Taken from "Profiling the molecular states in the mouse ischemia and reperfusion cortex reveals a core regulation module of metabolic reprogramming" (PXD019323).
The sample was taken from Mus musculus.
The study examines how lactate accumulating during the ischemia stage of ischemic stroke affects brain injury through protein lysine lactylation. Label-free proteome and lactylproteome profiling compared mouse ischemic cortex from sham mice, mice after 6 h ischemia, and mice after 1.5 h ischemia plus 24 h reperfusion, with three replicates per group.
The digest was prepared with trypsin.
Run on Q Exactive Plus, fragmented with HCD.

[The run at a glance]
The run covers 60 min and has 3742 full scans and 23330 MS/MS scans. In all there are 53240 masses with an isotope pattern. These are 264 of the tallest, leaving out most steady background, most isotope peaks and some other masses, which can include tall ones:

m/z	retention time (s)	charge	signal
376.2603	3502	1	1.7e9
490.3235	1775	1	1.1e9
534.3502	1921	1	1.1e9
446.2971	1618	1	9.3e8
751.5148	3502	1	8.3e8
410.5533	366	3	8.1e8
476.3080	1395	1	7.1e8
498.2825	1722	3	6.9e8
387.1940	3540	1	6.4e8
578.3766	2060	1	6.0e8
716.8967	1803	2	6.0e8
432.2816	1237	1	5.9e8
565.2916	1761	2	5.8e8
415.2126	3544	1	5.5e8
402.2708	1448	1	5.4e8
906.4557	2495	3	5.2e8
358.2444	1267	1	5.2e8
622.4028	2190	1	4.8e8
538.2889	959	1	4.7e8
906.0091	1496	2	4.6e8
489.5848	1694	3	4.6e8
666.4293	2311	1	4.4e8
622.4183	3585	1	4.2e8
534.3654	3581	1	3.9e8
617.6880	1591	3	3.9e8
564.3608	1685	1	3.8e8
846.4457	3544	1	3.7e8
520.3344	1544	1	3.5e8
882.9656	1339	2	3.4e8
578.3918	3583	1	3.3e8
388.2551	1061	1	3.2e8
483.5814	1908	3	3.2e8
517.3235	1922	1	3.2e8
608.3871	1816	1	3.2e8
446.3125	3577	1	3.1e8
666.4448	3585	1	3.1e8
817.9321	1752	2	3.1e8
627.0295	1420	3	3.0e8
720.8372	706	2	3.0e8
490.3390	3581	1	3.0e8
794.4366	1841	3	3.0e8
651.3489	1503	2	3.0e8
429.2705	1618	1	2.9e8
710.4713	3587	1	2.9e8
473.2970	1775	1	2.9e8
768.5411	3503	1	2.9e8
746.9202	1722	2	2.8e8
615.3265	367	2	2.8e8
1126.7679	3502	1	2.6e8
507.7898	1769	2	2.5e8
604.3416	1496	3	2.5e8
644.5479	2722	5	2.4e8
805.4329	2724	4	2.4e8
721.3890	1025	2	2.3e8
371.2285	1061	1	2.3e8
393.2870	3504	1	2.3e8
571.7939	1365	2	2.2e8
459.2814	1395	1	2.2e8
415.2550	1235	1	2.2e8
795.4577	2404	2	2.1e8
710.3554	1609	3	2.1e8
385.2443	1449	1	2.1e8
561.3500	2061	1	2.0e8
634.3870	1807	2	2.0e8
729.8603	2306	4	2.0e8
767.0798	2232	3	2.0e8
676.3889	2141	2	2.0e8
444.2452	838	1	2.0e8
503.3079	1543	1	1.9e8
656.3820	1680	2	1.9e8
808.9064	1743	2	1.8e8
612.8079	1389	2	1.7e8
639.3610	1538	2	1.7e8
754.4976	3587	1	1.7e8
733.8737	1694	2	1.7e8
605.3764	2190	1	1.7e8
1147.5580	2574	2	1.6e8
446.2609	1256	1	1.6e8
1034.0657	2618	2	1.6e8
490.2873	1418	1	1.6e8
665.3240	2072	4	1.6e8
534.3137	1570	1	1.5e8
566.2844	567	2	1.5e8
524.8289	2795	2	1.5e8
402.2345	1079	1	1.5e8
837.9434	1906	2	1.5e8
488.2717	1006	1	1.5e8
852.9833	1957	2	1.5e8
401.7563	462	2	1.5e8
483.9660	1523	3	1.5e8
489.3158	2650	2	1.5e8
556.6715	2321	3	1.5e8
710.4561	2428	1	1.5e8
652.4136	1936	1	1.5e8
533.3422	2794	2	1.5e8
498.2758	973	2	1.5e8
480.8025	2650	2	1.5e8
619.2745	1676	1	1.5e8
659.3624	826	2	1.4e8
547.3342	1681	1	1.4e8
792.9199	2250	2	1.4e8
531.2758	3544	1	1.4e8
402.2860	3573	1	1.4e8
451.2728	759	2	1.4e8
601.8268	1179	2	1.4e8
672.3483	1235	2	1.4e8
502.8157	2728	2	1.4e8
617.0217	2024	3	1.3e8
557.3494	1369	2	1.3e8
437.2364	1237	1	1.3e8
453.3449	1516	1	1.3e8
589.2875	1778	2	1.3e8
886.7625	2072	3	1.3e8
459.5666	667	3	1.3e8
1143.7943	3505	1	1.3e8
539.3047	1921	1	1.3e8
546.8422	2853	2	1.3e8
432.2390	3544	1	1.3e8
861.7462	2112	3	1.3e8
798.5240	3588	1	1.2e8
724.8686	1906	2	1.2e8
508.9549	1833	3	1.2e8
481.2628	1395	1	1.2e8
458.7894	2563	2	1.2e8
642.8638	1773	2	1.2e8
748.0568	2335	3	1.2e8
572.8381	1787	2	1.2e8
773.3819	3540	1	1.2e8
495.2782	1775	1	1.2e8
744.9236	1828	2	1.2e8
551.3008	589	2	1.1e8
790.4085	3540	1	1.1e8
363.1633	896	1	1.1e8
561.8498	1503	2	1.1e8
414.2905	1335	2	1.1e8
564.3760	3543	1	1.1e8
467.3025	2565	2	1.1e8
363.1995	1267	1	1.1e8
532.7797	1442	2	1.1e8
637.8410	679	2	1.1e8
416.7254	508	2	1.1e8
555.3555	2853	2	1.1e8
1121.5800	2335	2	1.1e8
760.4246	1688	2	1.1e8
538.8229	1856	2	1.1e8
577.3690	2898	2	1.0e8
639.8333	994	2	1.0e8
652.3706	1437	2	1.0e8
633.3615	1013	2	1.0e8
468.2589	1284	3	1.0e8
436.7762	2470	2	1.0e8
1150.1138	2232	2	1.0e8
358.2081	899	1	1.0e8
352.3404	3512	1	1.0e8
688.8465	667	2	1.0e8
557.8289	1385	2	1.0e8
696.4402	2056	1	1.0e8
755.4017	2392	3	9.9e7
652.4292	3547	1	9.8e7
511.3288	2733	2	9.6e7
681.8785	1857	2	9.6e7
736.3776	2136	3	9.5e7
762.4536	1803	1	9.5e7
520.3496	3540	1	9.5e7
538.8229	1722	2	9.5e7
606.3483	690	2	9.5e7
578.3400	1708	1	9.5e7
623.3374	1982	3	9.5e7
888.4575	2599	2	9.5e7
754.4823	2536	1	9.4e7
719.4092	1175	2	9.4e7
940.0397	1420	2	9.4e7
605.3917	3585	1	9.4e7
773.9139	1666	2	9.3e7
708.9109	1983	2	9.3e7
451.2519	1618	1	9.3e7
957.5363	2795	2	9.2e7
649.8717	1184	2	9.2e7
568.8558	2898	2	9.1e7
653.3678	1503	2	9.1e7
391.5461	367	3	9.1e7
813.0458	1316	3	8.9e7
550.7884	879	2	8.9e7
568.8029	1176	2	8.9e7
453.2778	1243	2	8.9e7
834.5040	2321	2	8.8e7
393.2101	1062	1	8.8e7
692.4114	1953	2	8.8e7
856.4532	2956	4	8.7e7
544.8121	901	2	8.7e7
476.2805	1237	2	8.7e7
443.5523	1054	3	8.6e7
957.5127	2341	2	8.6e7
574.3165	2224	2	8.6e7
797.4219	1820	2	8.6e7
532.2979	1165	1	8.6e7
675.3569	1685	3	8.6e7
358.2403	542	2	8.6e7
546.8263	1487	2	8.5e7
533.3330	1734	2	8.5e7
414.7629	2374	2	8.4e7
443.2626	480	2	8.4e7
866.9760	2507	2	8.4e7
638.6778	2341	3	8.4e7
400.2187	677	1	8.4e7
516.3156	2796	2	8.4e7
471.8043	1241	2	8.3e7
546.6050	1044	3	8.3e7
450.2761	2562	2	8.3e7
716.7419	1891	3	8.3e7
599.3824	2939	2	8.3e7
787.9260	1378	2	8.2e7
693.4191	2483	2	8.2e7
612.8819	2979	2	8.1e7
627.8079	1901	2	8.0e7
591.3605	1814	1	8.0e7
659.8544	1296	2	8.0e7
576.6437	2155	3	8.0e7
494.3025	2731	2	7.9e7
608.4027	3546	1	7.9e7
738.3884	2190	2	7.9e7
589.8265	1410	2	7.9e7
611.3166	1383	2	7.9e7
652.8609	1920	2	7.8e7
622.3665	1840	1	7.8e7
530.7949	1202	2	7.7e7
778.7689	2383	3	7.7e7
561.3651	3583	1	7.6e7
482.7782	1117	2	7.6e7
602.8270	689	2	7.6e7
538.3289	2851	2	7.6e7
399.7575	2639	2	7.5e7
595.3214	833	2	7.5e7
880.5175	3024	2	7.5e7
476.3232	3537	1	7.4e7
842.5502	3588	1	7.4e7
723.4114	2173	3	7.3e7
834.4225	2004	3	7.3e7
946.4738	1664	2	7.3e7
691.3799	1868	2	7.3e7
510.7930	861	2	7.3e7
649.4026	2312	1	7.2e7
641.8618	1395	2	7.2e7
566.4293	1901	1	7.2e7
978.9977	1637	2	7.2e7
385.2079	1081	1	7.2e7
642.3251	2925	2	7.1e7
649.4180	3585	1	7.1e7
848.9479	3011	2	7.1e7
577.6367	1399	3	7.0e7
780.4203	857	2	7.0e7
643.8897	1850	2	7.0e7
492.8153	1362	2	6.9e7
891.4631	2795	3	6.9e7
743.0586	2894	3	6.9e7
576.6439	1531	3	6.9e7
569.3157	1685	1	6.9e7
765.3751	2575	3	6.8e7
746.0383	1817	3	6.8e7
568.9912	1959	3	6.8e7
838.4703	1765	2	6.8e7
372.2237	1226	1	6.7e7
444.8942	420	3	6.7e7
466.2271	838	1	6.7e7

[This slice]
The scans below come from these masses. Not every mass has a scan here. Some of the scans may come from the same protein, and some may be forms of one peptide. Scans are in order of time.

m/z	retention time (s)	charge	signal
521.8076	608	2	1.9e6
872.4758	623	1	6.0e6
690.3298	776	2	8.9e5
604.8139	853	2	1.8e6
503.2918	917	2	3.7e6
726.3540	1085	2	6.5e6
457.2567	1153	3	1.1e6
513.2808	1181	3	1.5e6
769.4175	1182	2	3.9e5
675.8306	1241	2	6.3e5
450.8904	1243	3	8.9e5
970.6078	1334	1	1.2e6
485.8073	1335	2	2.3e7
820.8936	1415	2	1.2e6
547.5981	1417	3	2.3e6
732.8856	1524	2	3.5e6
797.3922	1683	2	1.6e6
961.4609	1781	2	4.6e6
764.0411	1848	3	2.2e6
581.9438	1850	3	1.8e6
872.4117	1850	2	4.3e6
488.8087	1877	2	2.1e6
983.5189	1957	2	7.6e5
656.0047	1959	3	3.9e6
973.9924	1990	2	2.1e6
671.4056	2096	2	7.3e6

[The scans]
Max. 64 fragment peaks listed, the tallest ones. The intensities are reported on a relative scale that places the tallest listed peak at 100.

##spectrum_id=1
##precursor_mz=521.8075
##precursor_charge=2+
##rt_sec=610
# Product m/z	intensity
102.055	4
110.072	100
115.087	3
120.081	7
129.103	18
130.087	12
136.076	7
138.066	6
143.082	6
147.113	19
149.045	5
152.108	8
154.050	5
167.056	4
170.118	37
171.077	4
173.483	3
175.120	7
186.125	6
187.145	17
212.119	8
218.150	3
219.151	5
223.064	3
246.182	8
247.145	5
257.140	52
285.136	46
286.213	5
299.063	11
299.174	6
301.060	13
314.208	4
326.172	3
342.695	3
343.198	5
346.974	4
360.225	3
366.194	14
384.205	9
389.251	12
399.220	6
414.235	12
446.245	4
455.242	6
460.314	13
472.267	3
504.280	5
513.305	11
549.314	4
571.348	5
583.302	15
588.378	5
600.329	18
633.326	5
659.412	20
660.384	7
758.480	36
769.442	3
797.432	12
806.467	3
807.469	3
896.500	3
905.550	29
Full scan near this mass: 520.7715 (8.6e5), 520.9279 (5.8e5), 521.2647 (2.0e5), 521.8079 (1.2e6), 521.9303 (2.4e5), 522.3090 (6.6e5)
Proposed peptides:
* HFVAQK(hib)VK (probable)
Marked peaks:
110.072	H immonium
257.140	a2
285.136	b2
758.480	y6
905.550	y7
659.412	y5
147.113	y1
129.103	y1-H2O
583.302	b5
366.194	b3-H2O
460.314	y3
797.432	b6
414.235	int(AQK(hib))
130.087	y1-NH3
513.305	int(VAQK(hib))
384.205	b3
246.182	y2
120.081	F immonium
399.220	b6++
299.174	int(VAQ)
455.242	b4
588.378	y4
343.198	int(QK(hib))
219.151	int(FV-CO)
286.213	int(K(hib)V-CO)
247.145	int(FV)
571.348	y4-NH3
446.245	int(FVAQ)
314.208	int(K(hib)V)
769.442	a6
896.500	b7

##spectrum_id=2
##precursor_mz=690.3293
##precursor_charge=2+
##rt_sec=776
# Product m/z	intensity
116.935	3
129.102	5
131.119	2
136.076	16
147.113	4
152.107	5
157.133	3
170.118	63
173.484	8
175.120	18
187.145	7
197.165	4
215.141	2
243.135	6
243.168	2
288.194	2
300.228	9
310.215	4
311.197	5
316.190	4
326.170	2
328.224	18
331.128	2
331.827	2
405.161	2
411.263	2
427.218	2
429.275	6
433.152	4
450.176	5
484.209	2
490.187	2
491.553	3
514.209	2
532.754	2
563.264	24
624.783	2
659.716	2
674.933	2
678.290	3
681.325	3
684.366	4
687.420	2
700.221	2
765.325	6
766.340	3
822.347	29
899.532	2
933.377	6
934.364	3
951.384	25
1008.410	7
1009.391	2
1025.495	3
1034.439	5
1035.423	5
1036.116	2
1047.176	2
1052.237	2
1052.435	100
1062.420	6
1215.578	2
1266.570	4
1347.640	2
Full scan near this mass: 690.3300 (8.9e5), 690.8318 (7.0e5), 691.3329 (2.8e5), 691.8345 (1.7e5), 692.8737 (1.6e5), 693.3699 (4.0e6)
Proposed peptides:
* LK(hib)TEGSDLC(cam)DR (probable)
Marked peaks:
1052.435	y9
822.347	y7
951.384	y8
563.264	y4
328.224	b2
175.120	y1
300.228	a2
933.377	y8-H2O
429.275	b3
765.325	y6
311.197	b2-NH3
450.176	y3
684.366	b6-H2O
433.152	y3-NH3
310.215	b2-H2O
1266.570	y10
316.190	int(K(hib)T)
934.364	y8-NH3
678.290	y5
681.325	precursor-H2O++
288.194	int(K(hib)T-CO)
624.783	y10-H2O++
411.263	b3-H2O

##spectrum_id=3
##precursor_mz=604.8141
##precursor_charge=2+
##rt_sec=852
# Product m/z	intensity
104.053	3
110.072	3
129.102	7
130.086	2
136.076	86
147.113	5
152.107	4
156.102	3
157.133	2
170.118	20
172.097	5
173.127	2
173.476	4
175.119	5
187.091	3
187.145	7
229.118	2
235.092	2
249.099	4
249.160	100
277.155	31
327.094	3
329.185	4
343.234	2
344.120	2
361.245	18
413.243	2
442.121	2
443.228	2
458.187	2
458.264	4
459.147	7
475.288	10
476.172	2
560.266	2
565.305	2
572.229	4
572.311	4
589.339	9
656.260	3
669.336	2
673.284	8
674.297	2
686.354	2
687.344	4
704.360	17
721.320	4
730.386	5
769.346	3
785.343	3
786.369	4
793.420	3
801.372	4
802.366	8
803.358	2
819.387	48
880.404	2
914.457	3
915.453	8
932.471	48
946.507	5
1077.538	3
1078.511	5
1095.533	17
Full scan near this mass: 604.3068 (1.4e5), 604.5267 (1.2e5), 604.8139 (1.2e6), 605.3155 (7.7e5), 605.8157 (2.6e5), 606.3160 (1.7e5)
Proposed peptides:
* IYIDDNNK(hib)K (probable)
Marked peaks:
249.160	a2
136.076	Y immonium
932.471	y7
819.387	y6
277.155	b2
361.245	y2
704.360	y5
1095.533	y8
475.288	y3
802.366	y6-NH3
129.102	y1-H2O
459.147	int(DDNN)
1078.511	y8-NH3
147.113	y1
458.264	y3-NH3
329.185	int(NK(hib))
801.372	y6-H2O
914.457	y7-H2O
229.118	int(ID)
458.187	int(IDDN)
686.354	y5-H2O
130.086	y1-NH3
443.228	int(NNK(hib))
343.234	y2-H2O
344.120	int(DNN)

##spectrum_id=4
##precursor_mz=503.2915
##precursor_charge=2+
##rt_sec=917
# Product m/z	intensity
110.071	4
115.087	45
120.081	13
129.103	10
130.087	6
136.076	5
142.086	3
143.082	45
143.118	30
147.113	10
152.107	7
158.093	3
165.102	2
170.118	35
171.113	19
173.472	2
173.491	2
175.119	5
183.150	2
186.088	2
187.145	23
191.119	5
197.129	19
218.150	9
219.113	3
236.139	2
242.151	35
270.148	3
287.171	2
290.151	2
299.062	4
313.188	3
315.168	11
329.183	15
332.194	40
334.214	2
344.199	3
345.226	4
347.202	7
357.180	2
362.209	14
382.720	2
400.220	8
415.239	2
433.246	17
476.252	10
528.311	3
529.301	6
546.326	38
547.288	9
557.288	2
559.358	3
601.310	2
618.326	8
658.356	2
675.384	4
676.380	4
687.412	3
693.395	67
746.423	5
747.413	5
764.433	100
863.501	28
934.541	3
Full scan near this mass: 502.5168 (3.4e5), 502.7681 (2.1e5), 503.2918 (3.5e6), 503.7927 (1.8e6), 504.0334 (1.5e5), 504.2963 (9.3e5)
Proposed peptides:
* AAVAFK(hib)NAK (probable)
Marked peaks:
764.433	y6
693.395	y5
115.087	a2
143.082	b2
332.194	y3
546.326	y4
242.151	b3
143.118	int(AV-CO)
863.501	y7
171.113	int(AV)
433.246	int(AFK(hib))
329.183	b6-NH3++
362.209	int(FK(hib))
120.081	F immonium
315.168	y3-NH3
129.103	y1-H2O
147.113	y1
476.252	int(FK(hib)N)
547.288	int(AFK(hib)N)
218.150	y2
400.220	int(K(hib)NA)
347.202	y5++
529.301	y4-NH3
130.087	y1-NH3
191.119	int(AF-CO)
747.413	y6-NH3
313.188	b4
934.541	y8
219.113	int(AF)
158.093	int(NA-CO)
186.088	int(NA)
382.720	y6++
334.214	int(FK(hib)-CO)

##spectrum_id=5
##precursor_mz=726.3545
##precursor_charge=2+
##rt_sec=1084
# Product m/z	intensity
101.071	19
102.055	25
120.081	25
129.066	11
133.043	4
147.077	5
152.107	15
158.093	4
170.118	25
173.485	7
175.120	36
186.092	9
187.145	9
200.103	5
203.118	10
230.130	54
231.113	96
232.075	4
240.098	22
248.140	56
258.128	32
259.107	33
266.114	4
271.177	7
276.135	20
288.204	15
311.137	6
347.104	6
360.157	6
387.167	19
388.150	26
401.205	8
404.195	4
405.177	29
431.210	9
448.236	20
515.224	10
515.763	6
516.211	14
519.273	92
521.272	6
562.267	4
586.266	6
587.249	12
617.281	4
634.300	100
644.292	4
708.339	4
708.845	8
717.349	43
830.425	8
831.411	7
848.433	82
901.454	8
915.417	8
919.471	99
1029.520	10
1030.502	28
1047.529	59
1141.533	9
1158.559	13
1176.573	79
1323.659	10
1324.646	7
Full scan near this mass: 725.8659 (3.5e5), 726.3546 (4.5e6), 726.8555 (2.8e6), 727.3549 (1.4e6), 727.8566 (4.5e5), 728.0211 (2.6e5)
Proposed peptides:
* QFEQAK(hib)DAC(cam)LR (probable)
Marked peaks:
634.300	y5
919.471	y7
519.273	y4
848.433	y6
1176.573	y9
1047.529	y8
248.140	a2
717.349	precursor-H2O++
175.120	y1
259.107	b2-NH3
258.128	b2-H2O
405.177	b3
1030.502	y8-NH3
388.150	b3-NH3
120.081	F immonium
102.055	E immonium
448.236	y3
276.135	b2
387.167	b3-H2O
101.071	a1
288.204	y2
516.211	b4-NH3
1158.559	y9-H2O
587.249	b5-NH3
1029.520	y8-H2O
515.224	b4-H2O
431.210	y3-NH3
915.417	b7-H2O
901.454	y7-H2O
401.205	int(AK(hib)D)
830.425	y6-H2O
271.177	y2-NH3
831.411	y6-NH3
586.266	b5-H2O
347.104	int(DAC(cam))
200.103	int(QA)
133.043	C(cam) immonium
158.093	y1-NH3
232.075	int(AC(cam))

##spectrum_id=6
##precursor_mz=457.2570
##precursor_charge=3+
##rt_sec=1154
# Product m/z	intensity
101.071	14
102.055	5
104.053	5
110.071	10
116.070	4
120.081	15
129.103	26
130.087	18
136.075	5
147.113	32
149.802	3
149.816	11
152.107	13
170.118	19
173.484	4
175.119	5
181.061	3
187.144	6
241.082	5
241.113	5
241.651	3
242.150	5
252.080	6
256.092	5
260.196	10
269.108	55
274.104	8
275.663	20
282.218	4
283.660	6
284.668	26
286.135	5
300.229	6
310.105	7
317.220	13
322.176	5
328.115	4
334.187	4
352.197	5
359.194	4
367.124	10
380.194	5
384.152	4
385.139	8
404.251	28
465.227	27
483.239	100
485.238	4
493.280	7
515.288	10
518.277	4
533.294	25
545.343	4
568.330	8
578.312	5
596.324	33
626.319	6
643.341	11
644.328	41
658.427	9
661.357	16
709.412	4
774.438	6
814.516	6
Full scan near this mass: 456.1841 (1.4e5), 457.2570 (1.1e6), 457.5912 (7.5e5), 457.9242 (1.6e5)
Proposed peptides:
* MHK(hib)ILQESGLK (probable)
Marked peaks:
483.239	b3
269.108	b2
644.328	y6-NH3
596.324	b4
147.113	y1
404.251	y4
465.227	b3-H2O
129.103	y1-H2O
533.294	y5
130.087	y1-NH3
661.357	y6
101.071	Q immonium
317.220	y3
643.341	y6-H2O
260.196	y2
110.071	H immonium
515.288	y5-H2O
568.330	a4
274.104	int(ESG)
774.438	y7
256.092	int(ESG-H2O)
102.055	E immonium
352.197	int(HK(hib))
322.176	y6-H2O++
578.312	b4-H2O
104.053	M immonium
241.113	a2
242.150	int(LQ)
709.412	b5

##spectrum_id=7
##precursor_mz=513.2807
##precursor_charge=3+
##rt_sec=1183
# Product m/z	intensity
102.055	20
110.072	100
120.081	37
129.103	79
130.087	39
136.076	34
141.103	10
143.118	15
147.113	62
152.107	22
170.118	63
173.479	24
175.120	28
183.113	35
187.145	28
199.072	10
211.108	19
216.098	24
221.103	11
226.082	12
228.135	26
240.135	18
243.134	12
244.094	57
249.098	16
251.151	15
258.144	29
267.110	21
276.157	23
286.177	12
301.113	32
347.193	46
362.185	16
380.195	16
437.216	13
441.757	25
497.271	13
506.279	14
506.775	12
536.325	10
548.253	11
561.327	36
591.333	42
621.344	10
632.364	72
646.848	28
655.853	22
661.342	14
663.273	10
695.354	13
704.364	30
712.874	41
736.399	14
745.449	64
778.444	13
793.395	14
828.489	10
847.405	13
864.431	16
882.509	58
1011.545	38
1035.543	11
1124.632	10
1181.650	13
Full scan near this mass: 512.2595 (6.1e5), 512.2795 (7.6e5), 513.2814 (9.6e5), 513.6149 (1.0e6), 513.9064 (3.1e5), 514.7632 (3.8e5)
Proposed peptides:
* INEGLEHLAK(hib)AEK (probable)
Marked peaks:
110.072	H immonium
129.103	y1-H2O
632.364	y5
745.449	y6
147.113	y1
882.509	y7
244.094	int(NE)
347.193	y3
591.333	y10++
712.874	y12++
130.087	y1-NH3
1011.545	y8
561.327	y4
301.113	int(NEG)
704.364	y12-NH3++
258.144	y2-H2O
646.848	y11-H2O++
228.135	b2
441.757	y7++
216.098	int(NE-CO)
276.157	y2
655.853	y11++
267.110	int(EH)
102.055	E immonium
211.108	b2-NH3
249.098	int(EH-H2O)
362.185	int(LEH-H2O)
380.195	int(LEH)
251.151	int(HL)
506.279	y8++
793.395	b7
1181.650	y10
497.271	y8-H2O++
437.216	int(GLEH)
226.082	int(NE-H2O)
286.177	int(AK(hib))
243.134	int(LE)
536.325	int(HLAK(hib))
1124.632	y9

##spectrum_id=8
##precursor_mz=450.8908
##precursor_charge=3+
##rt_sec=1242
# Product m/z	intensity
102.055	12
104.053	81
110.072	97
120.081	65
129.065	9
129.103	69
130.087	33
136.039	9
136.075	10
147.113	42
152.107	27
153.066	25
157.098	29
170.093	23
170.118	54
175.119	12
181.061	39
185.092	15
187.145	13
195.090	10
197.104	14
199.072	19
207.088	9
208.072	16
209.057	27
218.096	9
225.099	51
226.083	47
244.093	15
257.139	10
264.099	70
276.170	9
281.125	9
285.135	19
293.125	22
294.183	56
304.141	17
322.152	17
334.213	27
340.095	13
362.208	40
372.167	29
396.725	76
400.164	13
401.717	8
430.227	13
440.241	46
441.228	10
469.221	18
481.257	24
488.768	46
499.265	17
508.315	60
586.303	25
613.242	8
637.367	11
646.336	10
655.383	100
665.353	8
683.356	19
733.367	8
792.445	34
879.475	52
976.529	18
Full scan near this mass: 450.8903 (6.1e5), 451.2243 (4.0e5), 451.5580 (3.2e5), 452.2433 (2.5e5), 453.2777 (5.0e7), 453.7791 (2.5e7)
Proposed peptides:
* ENMPSHFK(hib)FK (probable)
Marked peaks:
655.383	y4
110.072	H immonium
104.053	M immonium
396.725	y5++
129.103	y1-H2O
120.081	F immonium
508.315	y3
294.183	y2
879.475	y6
225.099	int(SH)
226.083	b2-H2O
440.241	y6++
488.768	y7++
147.113	y1
362.208	int(FK(hib))
792.445	y5
130.087	y1-NH3
157.098	int(PS-CO)
372.167	int(SHF)
334.213	int(FK(hib)-CO)
586.303	int(SHFK(hib))
683.356	int(PSHFK(hib))
285.135	int(HF)
469.221	int(PSHF)
976.529	y7
499.265	int(HFK(hib))
304.141	int(PSH-H2O)
322.152	int(PSH)
185.092	int(PS)
244.093	b2
197.104	int(SH-CO)
102.055	a1
257.139	int(HF-CO)
646.336	int(HFK(hib)F)
207.088	int(SH-H2O)
276.170	y2-H2O

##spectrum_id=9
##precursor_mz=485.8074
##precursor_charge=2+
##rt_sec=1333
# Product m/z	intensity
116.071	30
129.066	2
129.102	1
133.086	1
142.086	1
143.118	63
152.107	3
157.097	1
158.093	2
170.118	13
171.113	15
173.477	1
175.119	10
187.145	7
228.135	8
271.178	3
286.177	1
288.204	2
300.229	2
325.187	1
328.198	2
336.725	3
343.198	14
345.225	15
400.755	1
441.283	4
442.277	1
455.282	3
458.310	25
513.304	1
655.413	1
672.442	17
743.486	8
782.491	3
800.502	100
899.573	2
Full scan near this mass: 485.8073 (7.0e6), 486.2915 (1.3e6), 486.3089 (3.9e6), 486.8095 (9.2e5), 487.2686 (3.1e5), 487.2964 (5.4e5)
Proposed peptides:
* AVGAK(hib)LGLR (probable)
Marked peaks:
800.502	y7
143.118	a2
458.310	y4
672.442	y5
171.113	b2
345.225	y3
343.198	int(GAK(hib))
175.119	y1
743.486	y6
228.135	b3
441.283	y4-NH3
336.725	y5++
271.178	y2-NH3
158.093	y1-NH3
899.573	y8
129.066	int(GA)
288.204	y2
328.198	y3-NH3
157.097	int(VG)
655.413	y5-NH3
286.177	int(AK(hib))
513.304	b5
129.102	int(VG-CO)
400.755	y7++

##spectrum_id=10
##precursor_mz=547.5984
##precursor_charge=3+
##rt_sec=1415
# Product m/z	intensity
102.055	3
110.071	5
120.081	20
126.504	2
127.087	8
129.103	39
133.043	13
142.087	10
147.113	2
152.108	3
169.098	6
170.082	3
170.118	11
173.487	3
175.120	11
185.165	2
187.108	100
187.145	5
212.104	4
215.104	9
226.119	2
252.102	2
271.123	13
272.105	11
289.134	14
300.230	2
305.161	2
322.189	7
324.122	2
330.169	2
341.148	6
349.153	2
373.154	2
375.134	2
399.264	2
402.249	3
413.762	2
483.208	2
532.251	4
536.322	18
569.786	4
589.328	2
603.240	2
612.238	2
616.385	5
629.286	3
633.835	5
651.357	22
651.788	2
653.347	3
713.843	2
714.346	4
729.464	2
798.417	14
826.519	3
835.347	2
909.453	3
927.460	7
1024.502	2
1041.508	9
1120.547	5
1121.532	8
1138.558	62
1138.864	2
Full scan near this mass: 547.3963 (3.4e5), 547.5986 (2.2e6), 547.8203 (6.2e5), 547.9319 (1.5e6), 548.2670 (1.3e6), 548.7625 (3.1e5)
Proposed peptides:
* DVC(cam)KPNEFDK(hib)FR (probable)
Marked peaks:
187.108	a2
1138.558	y8
120.081	F immonium
536.322	y3
289.134	int(C(cam)K)
798.417	y5
133.043	C(cam) immonium
175.120	y1
1041.508	y7
215.104	b2
1121.532	y8-NH3
927.460	y6
322.189	y2
341.148	int(PNE)
1120.547	y8-H2O
633.835	y9++
569.786	y8++
212.104	int(PN)
909.453	y6-H2O
102.055	E immonium
349.153	b6-NH3++
375.134	b3
651.788	b10-NH3++
305.161	y2-NH3
330.169	int(DK(hib))
713.843	y10++
603.240	int(PNEFD)

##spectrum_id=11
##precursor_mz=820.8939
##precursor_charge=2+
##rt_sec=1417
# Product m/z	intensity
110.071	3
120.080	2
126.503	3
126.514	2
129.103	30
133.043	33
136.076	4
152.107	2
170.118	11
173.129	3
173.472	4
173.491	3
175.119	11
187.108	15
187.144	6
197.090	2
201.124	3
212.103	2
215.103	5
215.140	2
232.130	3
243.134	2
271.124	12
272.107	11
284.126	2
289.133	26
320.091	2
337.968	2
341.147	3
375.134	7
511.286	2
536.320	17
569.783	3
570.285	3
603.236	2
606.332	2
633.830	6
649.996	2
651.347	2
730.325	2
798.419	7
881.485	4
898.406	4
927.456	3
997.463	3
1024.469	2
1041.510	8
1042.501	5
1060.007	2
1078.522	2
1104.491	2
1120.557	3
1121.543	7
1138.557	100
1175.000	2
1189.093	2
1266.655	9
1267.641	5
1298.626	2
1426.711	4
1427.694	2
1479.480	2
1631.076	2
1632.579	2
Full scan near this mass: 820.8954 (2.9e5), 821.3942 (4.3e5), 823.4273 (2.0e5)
Same neutral mass as scan 10, in a different charge state and at about the same time. The peaks in common include scan 10's y1, y3, y5, y6, y7, y8, y8++ and y9++.
Proposed peptides:
* DVC(cam)KPNEFDK(hib)FR (probable)
Marked peaks:
1138.557	y8
133.043	C(cam) immonium
289.133	int(C(cam)K)
536.320	y3
187.108	a2
175.119	y1
1266.655	y9
1041.510	y7
1121.543	y8-NH3
375.134	b3
798.419	y5
633.830	y9++
215.103	b2
570.285	y8++ M+1
927.456	y6
341.147	int(PNE)
1120.557	y8-H2O
569.783	y8++
651.347	y4
1024.469	y7-NH3
120.080	F immonium
197.090	b2-H2O
212.103	int(PN)

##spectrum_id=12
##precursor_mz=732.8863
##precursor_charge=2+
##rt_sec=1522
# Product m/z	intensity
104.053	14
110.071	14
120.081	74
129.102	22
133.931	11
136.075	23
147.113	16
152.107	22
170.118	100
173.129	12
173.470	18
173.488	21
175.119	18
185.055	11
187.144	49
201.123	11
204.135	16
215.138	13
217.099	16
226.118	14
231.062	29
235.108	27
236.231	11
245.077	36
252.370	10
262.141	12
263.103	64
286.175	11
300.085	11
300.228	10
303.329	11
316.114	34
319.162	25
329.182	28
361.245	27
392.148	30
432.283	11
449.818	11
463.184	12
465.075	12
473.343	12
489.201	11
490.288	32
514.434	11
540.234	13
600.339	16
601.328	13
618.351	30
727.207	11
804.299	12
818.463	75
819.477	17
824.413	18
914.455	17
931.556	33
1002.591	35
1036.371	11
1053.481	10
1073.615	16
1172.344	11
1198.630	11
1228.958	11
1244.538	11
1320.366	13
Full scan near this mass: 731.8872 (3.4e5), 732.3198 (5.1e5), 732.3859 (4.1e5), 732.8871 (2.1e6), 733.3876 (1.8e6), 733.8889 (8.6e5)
Proposed peptides:
* FDEAALSIQK(hib)EK (probable)
Marked peaks:
818.463	y6
120.081	F immonium
263.103	b2
1002.591	y8
316.114	int(DEA)
931.556	y7
490.288	y3
618.351	y4
392.148	b3
329.182	int(SIQ)
235.108	a2
129.102	y1-H2O
600.339	y4-H2O
1073.615	y9
147.113	y1
601.328	y4-NH3
463.184	b4

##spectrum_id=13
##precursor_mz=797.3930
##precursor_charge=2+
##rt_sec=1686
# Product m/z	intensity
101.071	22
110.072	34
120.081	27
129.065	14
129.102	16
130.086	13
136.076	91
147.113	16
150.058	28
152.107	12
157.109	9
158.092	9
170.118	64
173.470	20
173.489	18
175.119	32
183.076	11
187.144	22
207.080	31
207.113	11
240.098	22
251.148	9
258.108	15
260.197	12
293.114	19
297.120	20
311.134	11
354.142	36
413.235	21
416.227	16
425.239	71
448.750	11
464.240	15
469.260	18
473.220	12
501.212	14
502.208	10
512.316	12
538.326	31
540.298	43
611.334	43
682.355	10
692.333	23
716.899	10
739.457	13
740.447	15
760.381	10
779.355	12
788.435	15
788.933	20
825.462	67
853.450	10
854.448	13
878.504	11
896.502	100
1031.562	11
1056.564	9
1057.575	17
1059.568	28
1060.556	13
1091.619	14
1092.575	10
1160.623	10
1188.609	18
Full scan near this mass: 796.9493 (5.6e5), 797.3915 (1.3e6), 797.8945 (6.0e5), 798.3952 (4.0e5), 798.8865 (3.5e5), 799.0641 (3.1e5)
Proposed peptides:
* ALFHAAK(hib)AYEQAGM (probable)
Marked peaks:
896.502	b8
136.076	Y immonium
825.462	b7
540.298	b5
611.334	b6
110.072	H immonium
207.080	y2
150.058	y1
1059.568	b9
120.081	F immonium
240.098	int(EQ-H2O)
101.071	Q immonium
413.235	b7++
293.114	int(YE)
1188.609	b10
469.260	b4
258.108	int(EQ)
129.065	int(AG)
878.504	b8-H2O
448.750	b8++

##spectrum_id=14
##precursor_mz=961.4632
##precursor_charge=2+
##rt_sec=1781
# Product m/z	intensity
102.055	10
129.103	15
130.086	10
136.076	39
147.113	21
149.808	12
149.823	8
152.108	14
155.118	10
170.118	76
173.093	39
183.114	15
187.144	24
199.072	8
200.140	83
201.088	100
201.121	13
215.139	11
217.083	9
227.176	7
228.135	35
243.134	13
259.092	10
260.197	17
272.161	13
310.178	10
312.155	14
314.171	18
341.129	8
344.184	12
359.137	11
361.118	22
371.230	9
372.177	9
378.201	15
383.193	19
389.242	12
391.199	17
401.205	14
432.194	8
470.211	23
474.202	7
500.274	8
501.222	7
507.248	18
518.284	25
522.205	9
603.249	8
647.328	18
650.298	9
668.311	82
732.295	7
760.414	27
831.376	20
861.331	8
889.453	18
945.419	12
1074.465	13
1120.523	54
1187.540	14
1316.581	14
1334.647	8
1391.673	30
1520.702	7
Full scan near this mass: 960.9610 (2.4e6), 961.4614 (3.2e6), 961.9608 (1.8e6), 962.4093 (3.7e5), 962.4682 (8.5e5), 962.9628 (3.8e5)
Proposed peptides:
* NIYK(hib)EIENYPTC(cam)YK at M+1 (probable)
Marked peaks:
200.140	a2
668.311	y5
136.076	Y immonium
228.135	b2
470.211	y3
147.113	y1
831.376	y6
507.248	int(YK(hib)E)
391.199	b3
129.103	y1-H2O
1316.581	y10
1187.540	y9
1074.465	y8
945.419	y7
130.086	y1-NH3
102.055	E immonium
310.178	y2
522.205	int(YPTC(cam))
372.177	int(EIE)
650.298	y5-H2O

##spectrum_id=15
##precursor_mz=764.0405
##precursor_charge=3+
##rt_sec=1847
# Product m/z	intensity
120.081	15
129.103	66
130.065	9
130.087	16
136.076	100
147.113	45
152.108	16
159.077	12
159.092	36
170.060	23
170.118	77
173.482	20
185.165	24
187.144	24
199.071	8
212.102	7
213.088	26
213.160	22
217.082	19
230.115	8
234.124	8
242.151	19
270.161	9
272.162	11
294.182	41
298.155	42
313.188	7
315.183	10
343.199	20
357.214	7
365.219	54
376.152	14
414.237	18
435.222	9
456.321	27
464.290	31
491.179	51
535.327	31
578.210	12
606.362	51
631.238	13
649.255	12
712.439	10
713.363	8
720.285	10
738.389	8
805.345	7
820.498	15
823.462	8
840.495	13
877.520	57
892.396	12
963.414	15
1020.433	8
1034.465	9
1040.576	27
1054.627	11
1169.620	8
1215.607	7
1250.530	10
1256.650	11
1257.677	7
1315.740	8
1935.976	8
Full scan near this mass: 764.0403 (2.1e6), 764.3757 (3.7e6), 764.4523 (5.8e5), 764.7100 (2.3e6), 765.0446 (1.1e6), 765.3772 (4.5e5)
Proposed peptides:
* WKPDYDSAASEYGK(hib)AAVAFK (probable)
Marked peaks:
136.076	Y immonium
129.103	y1-H2O
877.520	y8
365.219	y3
606.362	y6
491.179	int(PDYD)
147.113	y1
298.155	b2-NH3
294.182	y2
159.092	W immonium
464.290	y4
535.327	y5
1040.576	y9
213.088	int(PD)
343.199	int(GK(hib)A)
242.151	int(AAV)
217.082	int(SE)
414.237	int(GK(hib)AA)
130.087	y1-NH3
963.414	b8
120.081	F immonium
820.498	y7
376.152	int(PDY)
892.396	b7
578.210	int(PDYDS)
159.077	int(SA)
272.162	int(GK(hib))
1256.650	y11
1250.530	b11
315.183	b2
1034.465	b9
1169.620	y10
230.115	int(SAA)
199.071	int(SE-H2O)
805.345	b6
313.188	int(AAVA)
212.102	int(SAA-H2O)
357.214	int(K(hib)AA)

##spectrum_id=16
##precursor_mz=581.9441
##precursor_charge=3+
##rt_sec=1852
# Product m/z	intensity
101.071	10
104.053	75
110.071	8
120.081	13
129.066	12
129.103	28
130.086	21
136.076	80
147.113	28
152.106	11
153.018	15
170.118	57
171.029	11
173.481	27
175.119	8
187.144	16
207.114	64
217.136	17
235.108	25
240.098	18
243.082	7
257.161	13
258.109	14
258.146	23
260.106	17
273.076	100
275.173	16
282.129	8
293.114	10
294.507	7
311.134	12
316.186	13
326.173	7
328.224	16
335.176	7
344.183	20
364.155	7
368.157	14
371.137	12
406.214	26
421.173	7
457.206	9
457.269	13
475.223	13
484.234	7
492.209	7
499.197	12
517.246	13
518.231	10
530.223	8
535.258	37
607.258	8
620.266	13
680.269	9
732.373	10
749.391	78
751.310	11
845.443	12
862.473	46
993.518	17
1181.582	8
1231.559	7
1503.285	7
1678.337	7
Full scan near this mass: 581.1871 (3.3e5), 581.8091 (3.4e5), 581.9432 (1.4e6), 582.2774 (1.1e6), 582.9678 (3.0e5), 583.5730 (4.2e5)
Proposed peptides:
* AYEQAGMMLK(hib)EMQK (probable)
Marked peaks:
136.076	Y immonium
749.391	y5
104.053	M immonium
207.114	a2
862.473	y6
535.258	y4
129.103	y1-H2O
147.113	y1
406.214	y3
235.108	b2
258.146	y2-NH3
130.086	y1-NH3
344.183	int(K(hib)E)
240.098	int(EQ-H2O)
993.518	y7
260.106	int(MQ)
275.173	y2
328.224	int(LK(hib))
258.109	int(EQ)
620.266	b6
257.161	y2-H2O
316.186	int(K(hib)E-CO)
475.223	int(K(hib)EM)
517.246	y4-H2O
457.269	int(LK(hib)E)
129.066	int(AG)
845.443	y6-NH3
751.310	b7
732.373	y5-NH3
101.071	Q immonium
293.114	int(YE)
518.231	y4-NH3
1181.582	y9
421.173	int(YEQ)
364.155	b3
326.173	int(K(hib)E-H2O)
492.209	b4

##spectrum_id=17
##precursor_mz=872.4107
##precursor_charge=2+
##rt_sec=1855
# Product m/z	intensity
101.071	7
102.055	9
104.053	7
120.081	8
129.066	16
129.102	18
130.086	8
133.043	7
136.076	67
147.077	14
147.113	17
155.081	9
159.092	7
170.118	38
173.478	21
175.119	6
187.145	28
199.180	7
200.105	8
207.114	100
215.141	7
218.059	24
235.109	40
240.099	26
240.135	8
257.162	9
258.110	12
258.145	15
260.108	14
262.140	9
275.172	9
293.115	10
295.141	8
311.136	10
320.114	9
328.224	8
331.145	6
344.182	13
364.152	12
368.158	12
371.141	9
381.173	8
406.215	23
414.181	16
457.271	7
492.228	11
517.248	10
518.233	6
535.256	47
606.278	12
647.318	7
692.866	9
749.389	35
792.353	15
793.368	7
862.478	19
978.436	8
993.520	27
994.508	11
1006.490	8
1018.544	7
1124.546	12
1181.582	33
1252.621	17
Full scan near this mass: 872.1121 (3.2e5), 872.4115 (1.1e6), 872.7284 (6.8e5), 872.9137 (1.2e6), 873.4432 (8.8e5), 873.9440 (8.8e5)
Same neutral mass as scan 16, at another charge and at about the same time. Recurring here: scan 16's y1, y2, y3, y4, y5, y6, y7 and y9.
Proposed peptides:
* AYEQAGMMLK(hib)EMQK (probable)
Marked peaks:
207.114	a2
136.076	Y immonium
535.256	y4
235.109	b2
749.389	y5
1181.582	y9
993.520	y7
240.099	int(EQ-H2O)
406.215	y3
862.478	y6
129.102	y1-H2O
1252.621	y10
147.113	y1
129.066	int(AG)
258.145	y2-NH3
260.108	int(MQ)
344.182	int(K(hib)E)
364.152	b3
258.110	int(EQ)
1124.546	y8
293.115	int(YE)
517.248	y4-H2O
275.172	y2
257.162	y2-H2O
102.055	E immonium
320.114	int(GMM)
200.105	int(QA)
130.086	y1-NH3
328.224	int(LK(hib))
104.053	M immonium
457.271	int(LK(hib)E)
101.071	Q immonium
518.233	y4-NH3

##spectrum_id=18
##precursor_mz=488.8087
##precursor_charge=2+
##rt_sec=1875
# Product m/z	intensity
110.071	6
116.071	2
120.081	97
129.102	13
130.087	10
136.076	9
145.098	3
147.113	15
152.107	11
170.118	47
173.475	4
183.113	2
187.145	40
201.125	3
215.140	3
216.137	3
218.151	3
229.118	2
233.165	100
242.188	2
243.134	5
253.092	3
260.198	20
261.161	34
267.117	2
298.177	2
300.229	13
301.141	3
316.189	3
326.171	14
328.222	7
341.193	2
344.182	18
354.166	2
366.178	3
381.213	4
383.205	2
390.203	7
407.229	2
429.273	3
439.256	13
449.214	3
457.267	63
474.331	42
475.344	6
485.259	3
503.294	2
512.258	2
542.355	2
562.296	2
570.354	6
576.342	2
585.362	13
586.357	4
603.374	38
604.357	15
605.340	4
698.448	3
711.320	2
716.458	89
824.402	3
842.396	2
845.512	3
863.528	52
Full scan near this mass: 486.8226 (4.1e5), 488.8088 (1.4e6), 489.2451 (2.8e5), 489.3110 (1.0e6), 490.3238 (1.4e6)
Proposed peptides:
* IFLEK(hib)LK (probable)
Marked peaks:
233.165	a2
120.081	F immonium
716.458	y5
457.267	int(LEK(hib))
863.528	y6
474.331	y3
603.374	y4
261.161	b2
260.198	y2
344.182	int(EK(hib))
147.113	y1
326.171	int(EK(hib)-H2O)
439.256	int(LEK(hib)-H2O)
585.362	y4-H2O
129.102	y1-H2O
300.229	int(K(hib)L-CO)
130.087	y1-NH3
390.203	int(FLE)
328.222	int(K(hib)L)
570.354	int(LEK(hib)L)
243.134	int(LE)
215.140	int(LE-CO)
845.512	y6-H2O
698.448	y5-H2O
316.189	int(EK(hib)-CO)
242.188	y2-H2O
503.294	b4

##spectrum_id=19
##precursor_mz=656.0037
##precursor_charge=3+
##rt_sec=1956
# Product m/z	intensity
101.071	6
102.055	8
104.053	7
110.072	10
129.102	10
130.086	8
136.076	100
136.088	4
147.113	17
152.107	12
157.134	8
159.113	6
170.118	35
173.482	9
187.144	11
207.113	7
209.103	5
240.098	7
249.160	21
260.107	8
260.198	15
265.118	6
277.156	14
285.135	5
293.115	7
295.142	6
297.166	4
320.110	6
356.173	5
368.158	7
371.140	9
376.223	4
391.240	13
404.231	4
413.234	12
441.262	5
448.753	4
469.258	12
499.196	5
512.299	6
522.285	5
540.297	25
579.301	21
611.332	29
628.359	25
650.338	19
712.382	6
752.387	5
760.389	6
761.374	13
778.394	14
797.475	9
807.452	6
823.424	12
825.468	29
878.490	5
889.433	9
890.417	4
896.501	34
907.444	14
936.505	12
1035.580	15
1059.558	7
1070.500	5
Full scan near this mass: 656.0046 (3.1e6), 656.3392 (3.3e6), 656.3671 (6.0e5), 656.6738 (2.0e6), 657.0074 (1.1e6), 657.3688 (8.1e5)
Against scan 13, the neutral mass is about 372.22 Da heavier. Recurring here: that scan's b4, b5, b6, b7, b7++, b8, b8++ and b9. Moved by the same mass: that scan's y1 to 522.285 (y4 here), y2 to 579.301 (y5 here).
Proposed peptides:
* ALFHAAK(hib)AYEQAGMMLK (probable)
Marked peaks:
136.076	Y immonium
896.501	b8
611.332	b6
825.468	b7
540.297	b5
579.301	y5
650.338	y6
147.113	y1
260.198	y2
778.394	y7
907.444	y8
761.374	y7-NH3
391.240	y3
469.258	b4
413.234	b7++
110.072	H immonium
129.102	y1-H2O
889.433	y8-H2O
797.475	a7
102.055	E immonium
157.134	a2
130.086	y1-NH3
260.107	int(AGM)
1059.558	b9
104.053	M immonium
293.115	int(YE)
320.110	int(GMM)
512.299	a5
807.452	b7-H2O
265.118	int(YE-CO)
101.071	Q immonium
878.490	b8-H2O
522.285	y4
441.262	a4
1070.500	y9
209.103	int(HA)
356.173	int(FHA)
285.135	int(FH)
448.753	b8++
890.417	y8-NH3
404.231	b7-H2O++
297.166	b6-H2O++

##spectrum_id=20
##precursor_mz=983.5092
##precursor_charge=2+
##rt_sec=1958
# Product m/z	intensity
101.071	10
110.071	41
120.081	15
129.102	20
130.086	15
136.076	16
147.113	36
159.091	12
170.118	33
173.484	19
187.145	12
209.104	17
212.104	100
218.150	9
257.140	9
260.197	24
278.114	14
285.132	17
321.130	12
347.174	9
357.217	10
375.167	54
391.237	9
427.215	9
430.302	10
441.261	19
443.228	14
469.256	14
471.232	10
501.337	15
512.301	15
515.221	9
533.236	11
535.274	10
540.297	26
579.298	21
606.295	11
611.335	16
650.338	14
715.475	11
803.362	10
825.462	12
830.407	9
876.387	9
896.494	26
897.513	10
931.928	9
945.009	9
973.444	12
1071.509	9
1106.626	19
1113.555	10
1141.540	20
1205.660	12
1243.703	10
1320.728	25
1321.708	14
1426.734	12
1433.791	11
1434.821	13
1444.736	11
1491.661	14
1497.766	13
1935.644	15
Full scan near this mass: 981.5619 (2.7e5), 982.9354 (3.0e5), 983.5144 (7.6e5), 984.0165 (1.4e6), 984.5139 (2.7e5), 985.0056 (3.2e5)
Same neutral mass as scan 19, at another charge and at about the same time. The peaks in common include that scan's b6, b7, b8, y1, y2, y3, y5 and y6.
Proposed peptides:
* ALFHAAK(hib)AYEQAGMMLK (probable)
Marked peaks:
110.071	H immonium
147.113	y1
540.297	b5
896.494	b8
260.197	y2
579.298	y5
129.102	y1-H2O
1141.540	y10
441.261	a4
136.076	Y immonium
611.335	b6
512.301	a5
130.086	y1-NH3
120.081	F immonium
469.256	b4
650.338	y6
1497.766	y13
825.462	b7
1426.734	y12
1444.736	b13
101.071	Q immonium
391.237	y3

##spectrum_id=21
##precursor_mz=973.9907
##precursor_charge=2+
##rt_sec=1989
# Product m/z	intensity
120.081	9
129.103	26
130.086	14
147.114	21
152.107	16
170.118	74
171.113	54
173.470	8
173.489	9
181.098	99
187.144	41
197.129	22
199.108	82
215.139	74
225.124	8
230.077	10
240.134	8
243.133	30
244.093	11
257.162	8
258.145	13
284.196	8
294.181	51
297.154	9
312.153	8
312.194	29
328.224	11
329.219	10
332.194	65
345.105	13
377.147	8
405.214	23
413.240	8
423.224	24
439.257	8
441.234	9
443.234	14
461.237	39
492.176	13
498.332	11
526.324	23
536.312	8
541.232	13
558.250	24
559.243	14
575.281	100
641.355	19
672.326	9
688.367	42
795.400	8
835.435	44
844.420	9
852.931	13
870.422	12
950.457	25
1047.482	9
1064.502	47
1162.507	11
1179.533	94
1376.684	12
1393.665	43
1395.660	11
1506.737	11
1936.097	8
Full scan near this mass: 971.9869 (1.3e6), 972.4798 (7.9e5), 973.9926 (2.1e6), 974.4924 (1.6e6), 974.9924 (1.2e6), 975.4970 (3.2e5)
Proposed peptides:
* ELPTLK(hib)DNDFINEGQK (probable)
Marked peaks:
575.281	y5
181.098	int(PT-H2O)
1179.533	y10
199.108	int(PT)
215.139	a2
332.194	y3
171.113	int(PT-CO)
1064.502	y9
835.435	y7
1393.665	y11
688.367	y6
461.237	y4
243.133	b2
312.194	a3
129.103	y1-H2O
950.457	y8
558.250	y5-NH3
423.224	b4-H2O
526.324	int(PTLK(hib))
147.114	y1
641.355	int(PTLK(hib)D)
130.086	y1-NH3
852.931	y14++
258.145	y2-NH3
345.105	int(DND)
492.176	int(DNDF)
1162.507	y10-NH3
328.224	int(LK(hib))
244.093	int(NE)
1506.737	y12
230.077	int(DN)
441.234	b4
844.420	y14-NH3++
120.081	F immonium
1047.482	y9-NH3
377.147	int(NDF)
225.124	b2-H2O
536.312	b5-H2O
413.240	a4
257.162	y2-H2O
795.400	y13-H2O++

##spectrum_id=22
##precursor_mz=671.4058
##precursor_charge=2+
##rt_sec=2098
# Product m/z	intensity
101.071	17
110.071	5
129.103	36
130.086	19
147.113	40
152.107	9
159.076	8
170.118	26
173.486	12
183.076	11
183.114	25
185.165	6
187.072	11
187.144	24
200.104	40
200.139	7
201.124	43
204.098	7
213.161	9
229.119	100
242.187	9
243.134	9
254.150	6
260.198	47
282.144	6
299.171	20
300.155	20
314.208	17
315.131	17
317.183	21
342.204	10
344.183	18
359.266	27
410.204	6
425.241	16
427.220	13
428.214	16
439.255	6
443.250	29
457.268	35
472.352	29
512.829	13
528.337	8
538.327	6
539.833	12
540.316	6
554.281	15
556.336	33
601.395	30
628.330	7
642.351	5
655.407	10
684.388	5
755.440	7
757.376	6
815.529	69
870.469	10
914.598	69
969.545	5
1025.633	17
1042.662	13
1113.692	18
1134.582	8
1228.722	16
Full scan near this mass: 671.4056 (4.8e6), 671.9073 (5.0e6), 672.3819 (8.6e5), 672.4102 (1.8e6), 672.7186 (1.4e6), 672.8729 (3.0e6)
Proposed peptides:
* LDAQVK(hib)ELVLK (probable)
Marked peaks:
229.119	b2
815.529	y6
914.598	y7
260.198	y2
201.124	a2
200.104	int(AQ)
147.113	y1
129.103	y1-H2O
457.268	int(K(hib)EL)
556.336	int(VK(hib)EL)
601.395	y5
472.352	y4
443.250	int(VK(hib)E)
359.266	y3
299.171	int(AQV)
300.155	b3
130.086	y1-NH3
344.183	int(K(hib)E)
1113.692	y9
101.071	Q immonium
314.208	int(VK(hib))
1025.633	y8-NH3
315.131	int(DAQ)
1228.722	y10
425.241	int(VK(hib)E-H2O)
428.214	b4
1042.662	y8
427.220	b7-NH3++
512.829	y8-H2O++
187.072	int(DA)
342.204	int(ELV)
870.469	b7
242.187	y2-H2O
243.134	int(EL)
213.161	int(LV)
159.076	int(DA-CO)
410.204	b4-H2O
439.255	int(K(hib)EL-H2O)
282.144	b3-H2O
185.165	int(LV-CO)

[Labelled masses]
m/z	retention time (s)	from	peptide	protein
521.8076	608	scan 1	HFVAQK(hib)VK	Pip4k2a
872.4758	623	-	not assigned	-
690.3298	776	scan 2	LK(hib)TEGSDLC(cam)DR	Rpn1
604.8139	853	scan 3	IYIDDNNK(hib)K	Pip4k2a
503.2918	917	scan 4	AAVAFK(hib)NAK	Napg
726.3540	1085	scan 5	QFEQAK(hib)DAC(cam)LR	Napg
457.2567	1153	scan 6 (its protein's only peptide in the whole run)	MHK(hib)ILQESGLK	Blvrb (rests on one peptide)
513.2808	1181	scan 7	INEGLEHLAK(hib)AEK	Napg
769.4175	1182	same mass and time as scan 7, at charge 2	INEGLEHLAK(hib)AEK	Napg
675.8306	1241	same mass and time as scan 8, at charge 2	ENMPSHFK(hib)FK	Pip4k2a
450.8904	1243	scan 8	ENMPSHFK(hib)FK	Pip4k2a
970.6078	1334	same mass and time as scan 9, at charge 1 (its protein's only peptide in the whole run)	AVGAK(hib)LGLR	Ndufa2 (rests on one peptide)
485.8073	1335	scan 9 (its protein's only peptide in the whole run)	AVGAK(hib)LGLR	Ndufa2 (rests on one peptide)
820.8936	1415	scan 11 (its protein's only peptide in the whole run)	DVC(cam)KPNEFDK(hib)FR	Shroom2 (rests on one peptide)
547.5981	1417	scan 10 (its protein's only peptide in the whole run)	DVC(cam)KPNEFDK(hib)FR	Shroom2 (rests on one peptide)
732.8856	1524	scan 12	FDEAALSIQK(hib)EK	Napg
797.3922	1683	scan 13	ALFHAAK(hib)AYEQAGM	Napg
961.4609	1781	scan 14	NIYK(hib)EIENYPTC(cam)YK at M+1	Napg
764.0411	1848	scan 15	WKPDYDSAASEYGK(hib)AAVAFK	Napg
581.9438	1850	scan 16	AYEQAGMMLK(hib)EMQK	Napg
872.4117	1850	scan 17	AYEQAGMMLK(hib)EMQK	Napg
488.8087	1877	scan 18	IFLEK(hib)LK	Pip4k2a
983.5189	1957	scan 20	ALFHAAK(hib)AYEQAGMMLK	Napg
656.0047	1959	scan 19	ALFHAAK(hib)AYEQAGMMLK	Napg
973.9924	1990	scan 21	ELPTLK(hib)DNDFINEGQK	Pip4k2a
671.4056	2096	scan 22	LDAQVK(hib)ELVLK	Rpn1

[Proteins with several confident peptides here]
- Scans 1, 3, 8, 18 and 21: 5 peptides of Phosphatidylinositol 5-phosphate 4-kinase type-2 alpha (Pip4k2a, O70172). These scans cover residues 22-29, 82-91 and 229-260 of its 405 residues.
- Scans 2 and 22: 2 peptides of Dolichyl-diphosphooligosaccharide--protein glycosyltransferase subunit 1 (Rpn1, Q91YQ5). These scans cover residues 538-548 and 555-565 of its 608 residues.
- Scans 4, 5, 7, 12, 13, 14, 15, 16, 17, 19 and 20: 9 peptides of Gamma-soluble NSF attachment protein (Napg, Q9CWZ7). These scans cover residues 6-18, 27-60, 70-90 and 170-195 of its 312 residues.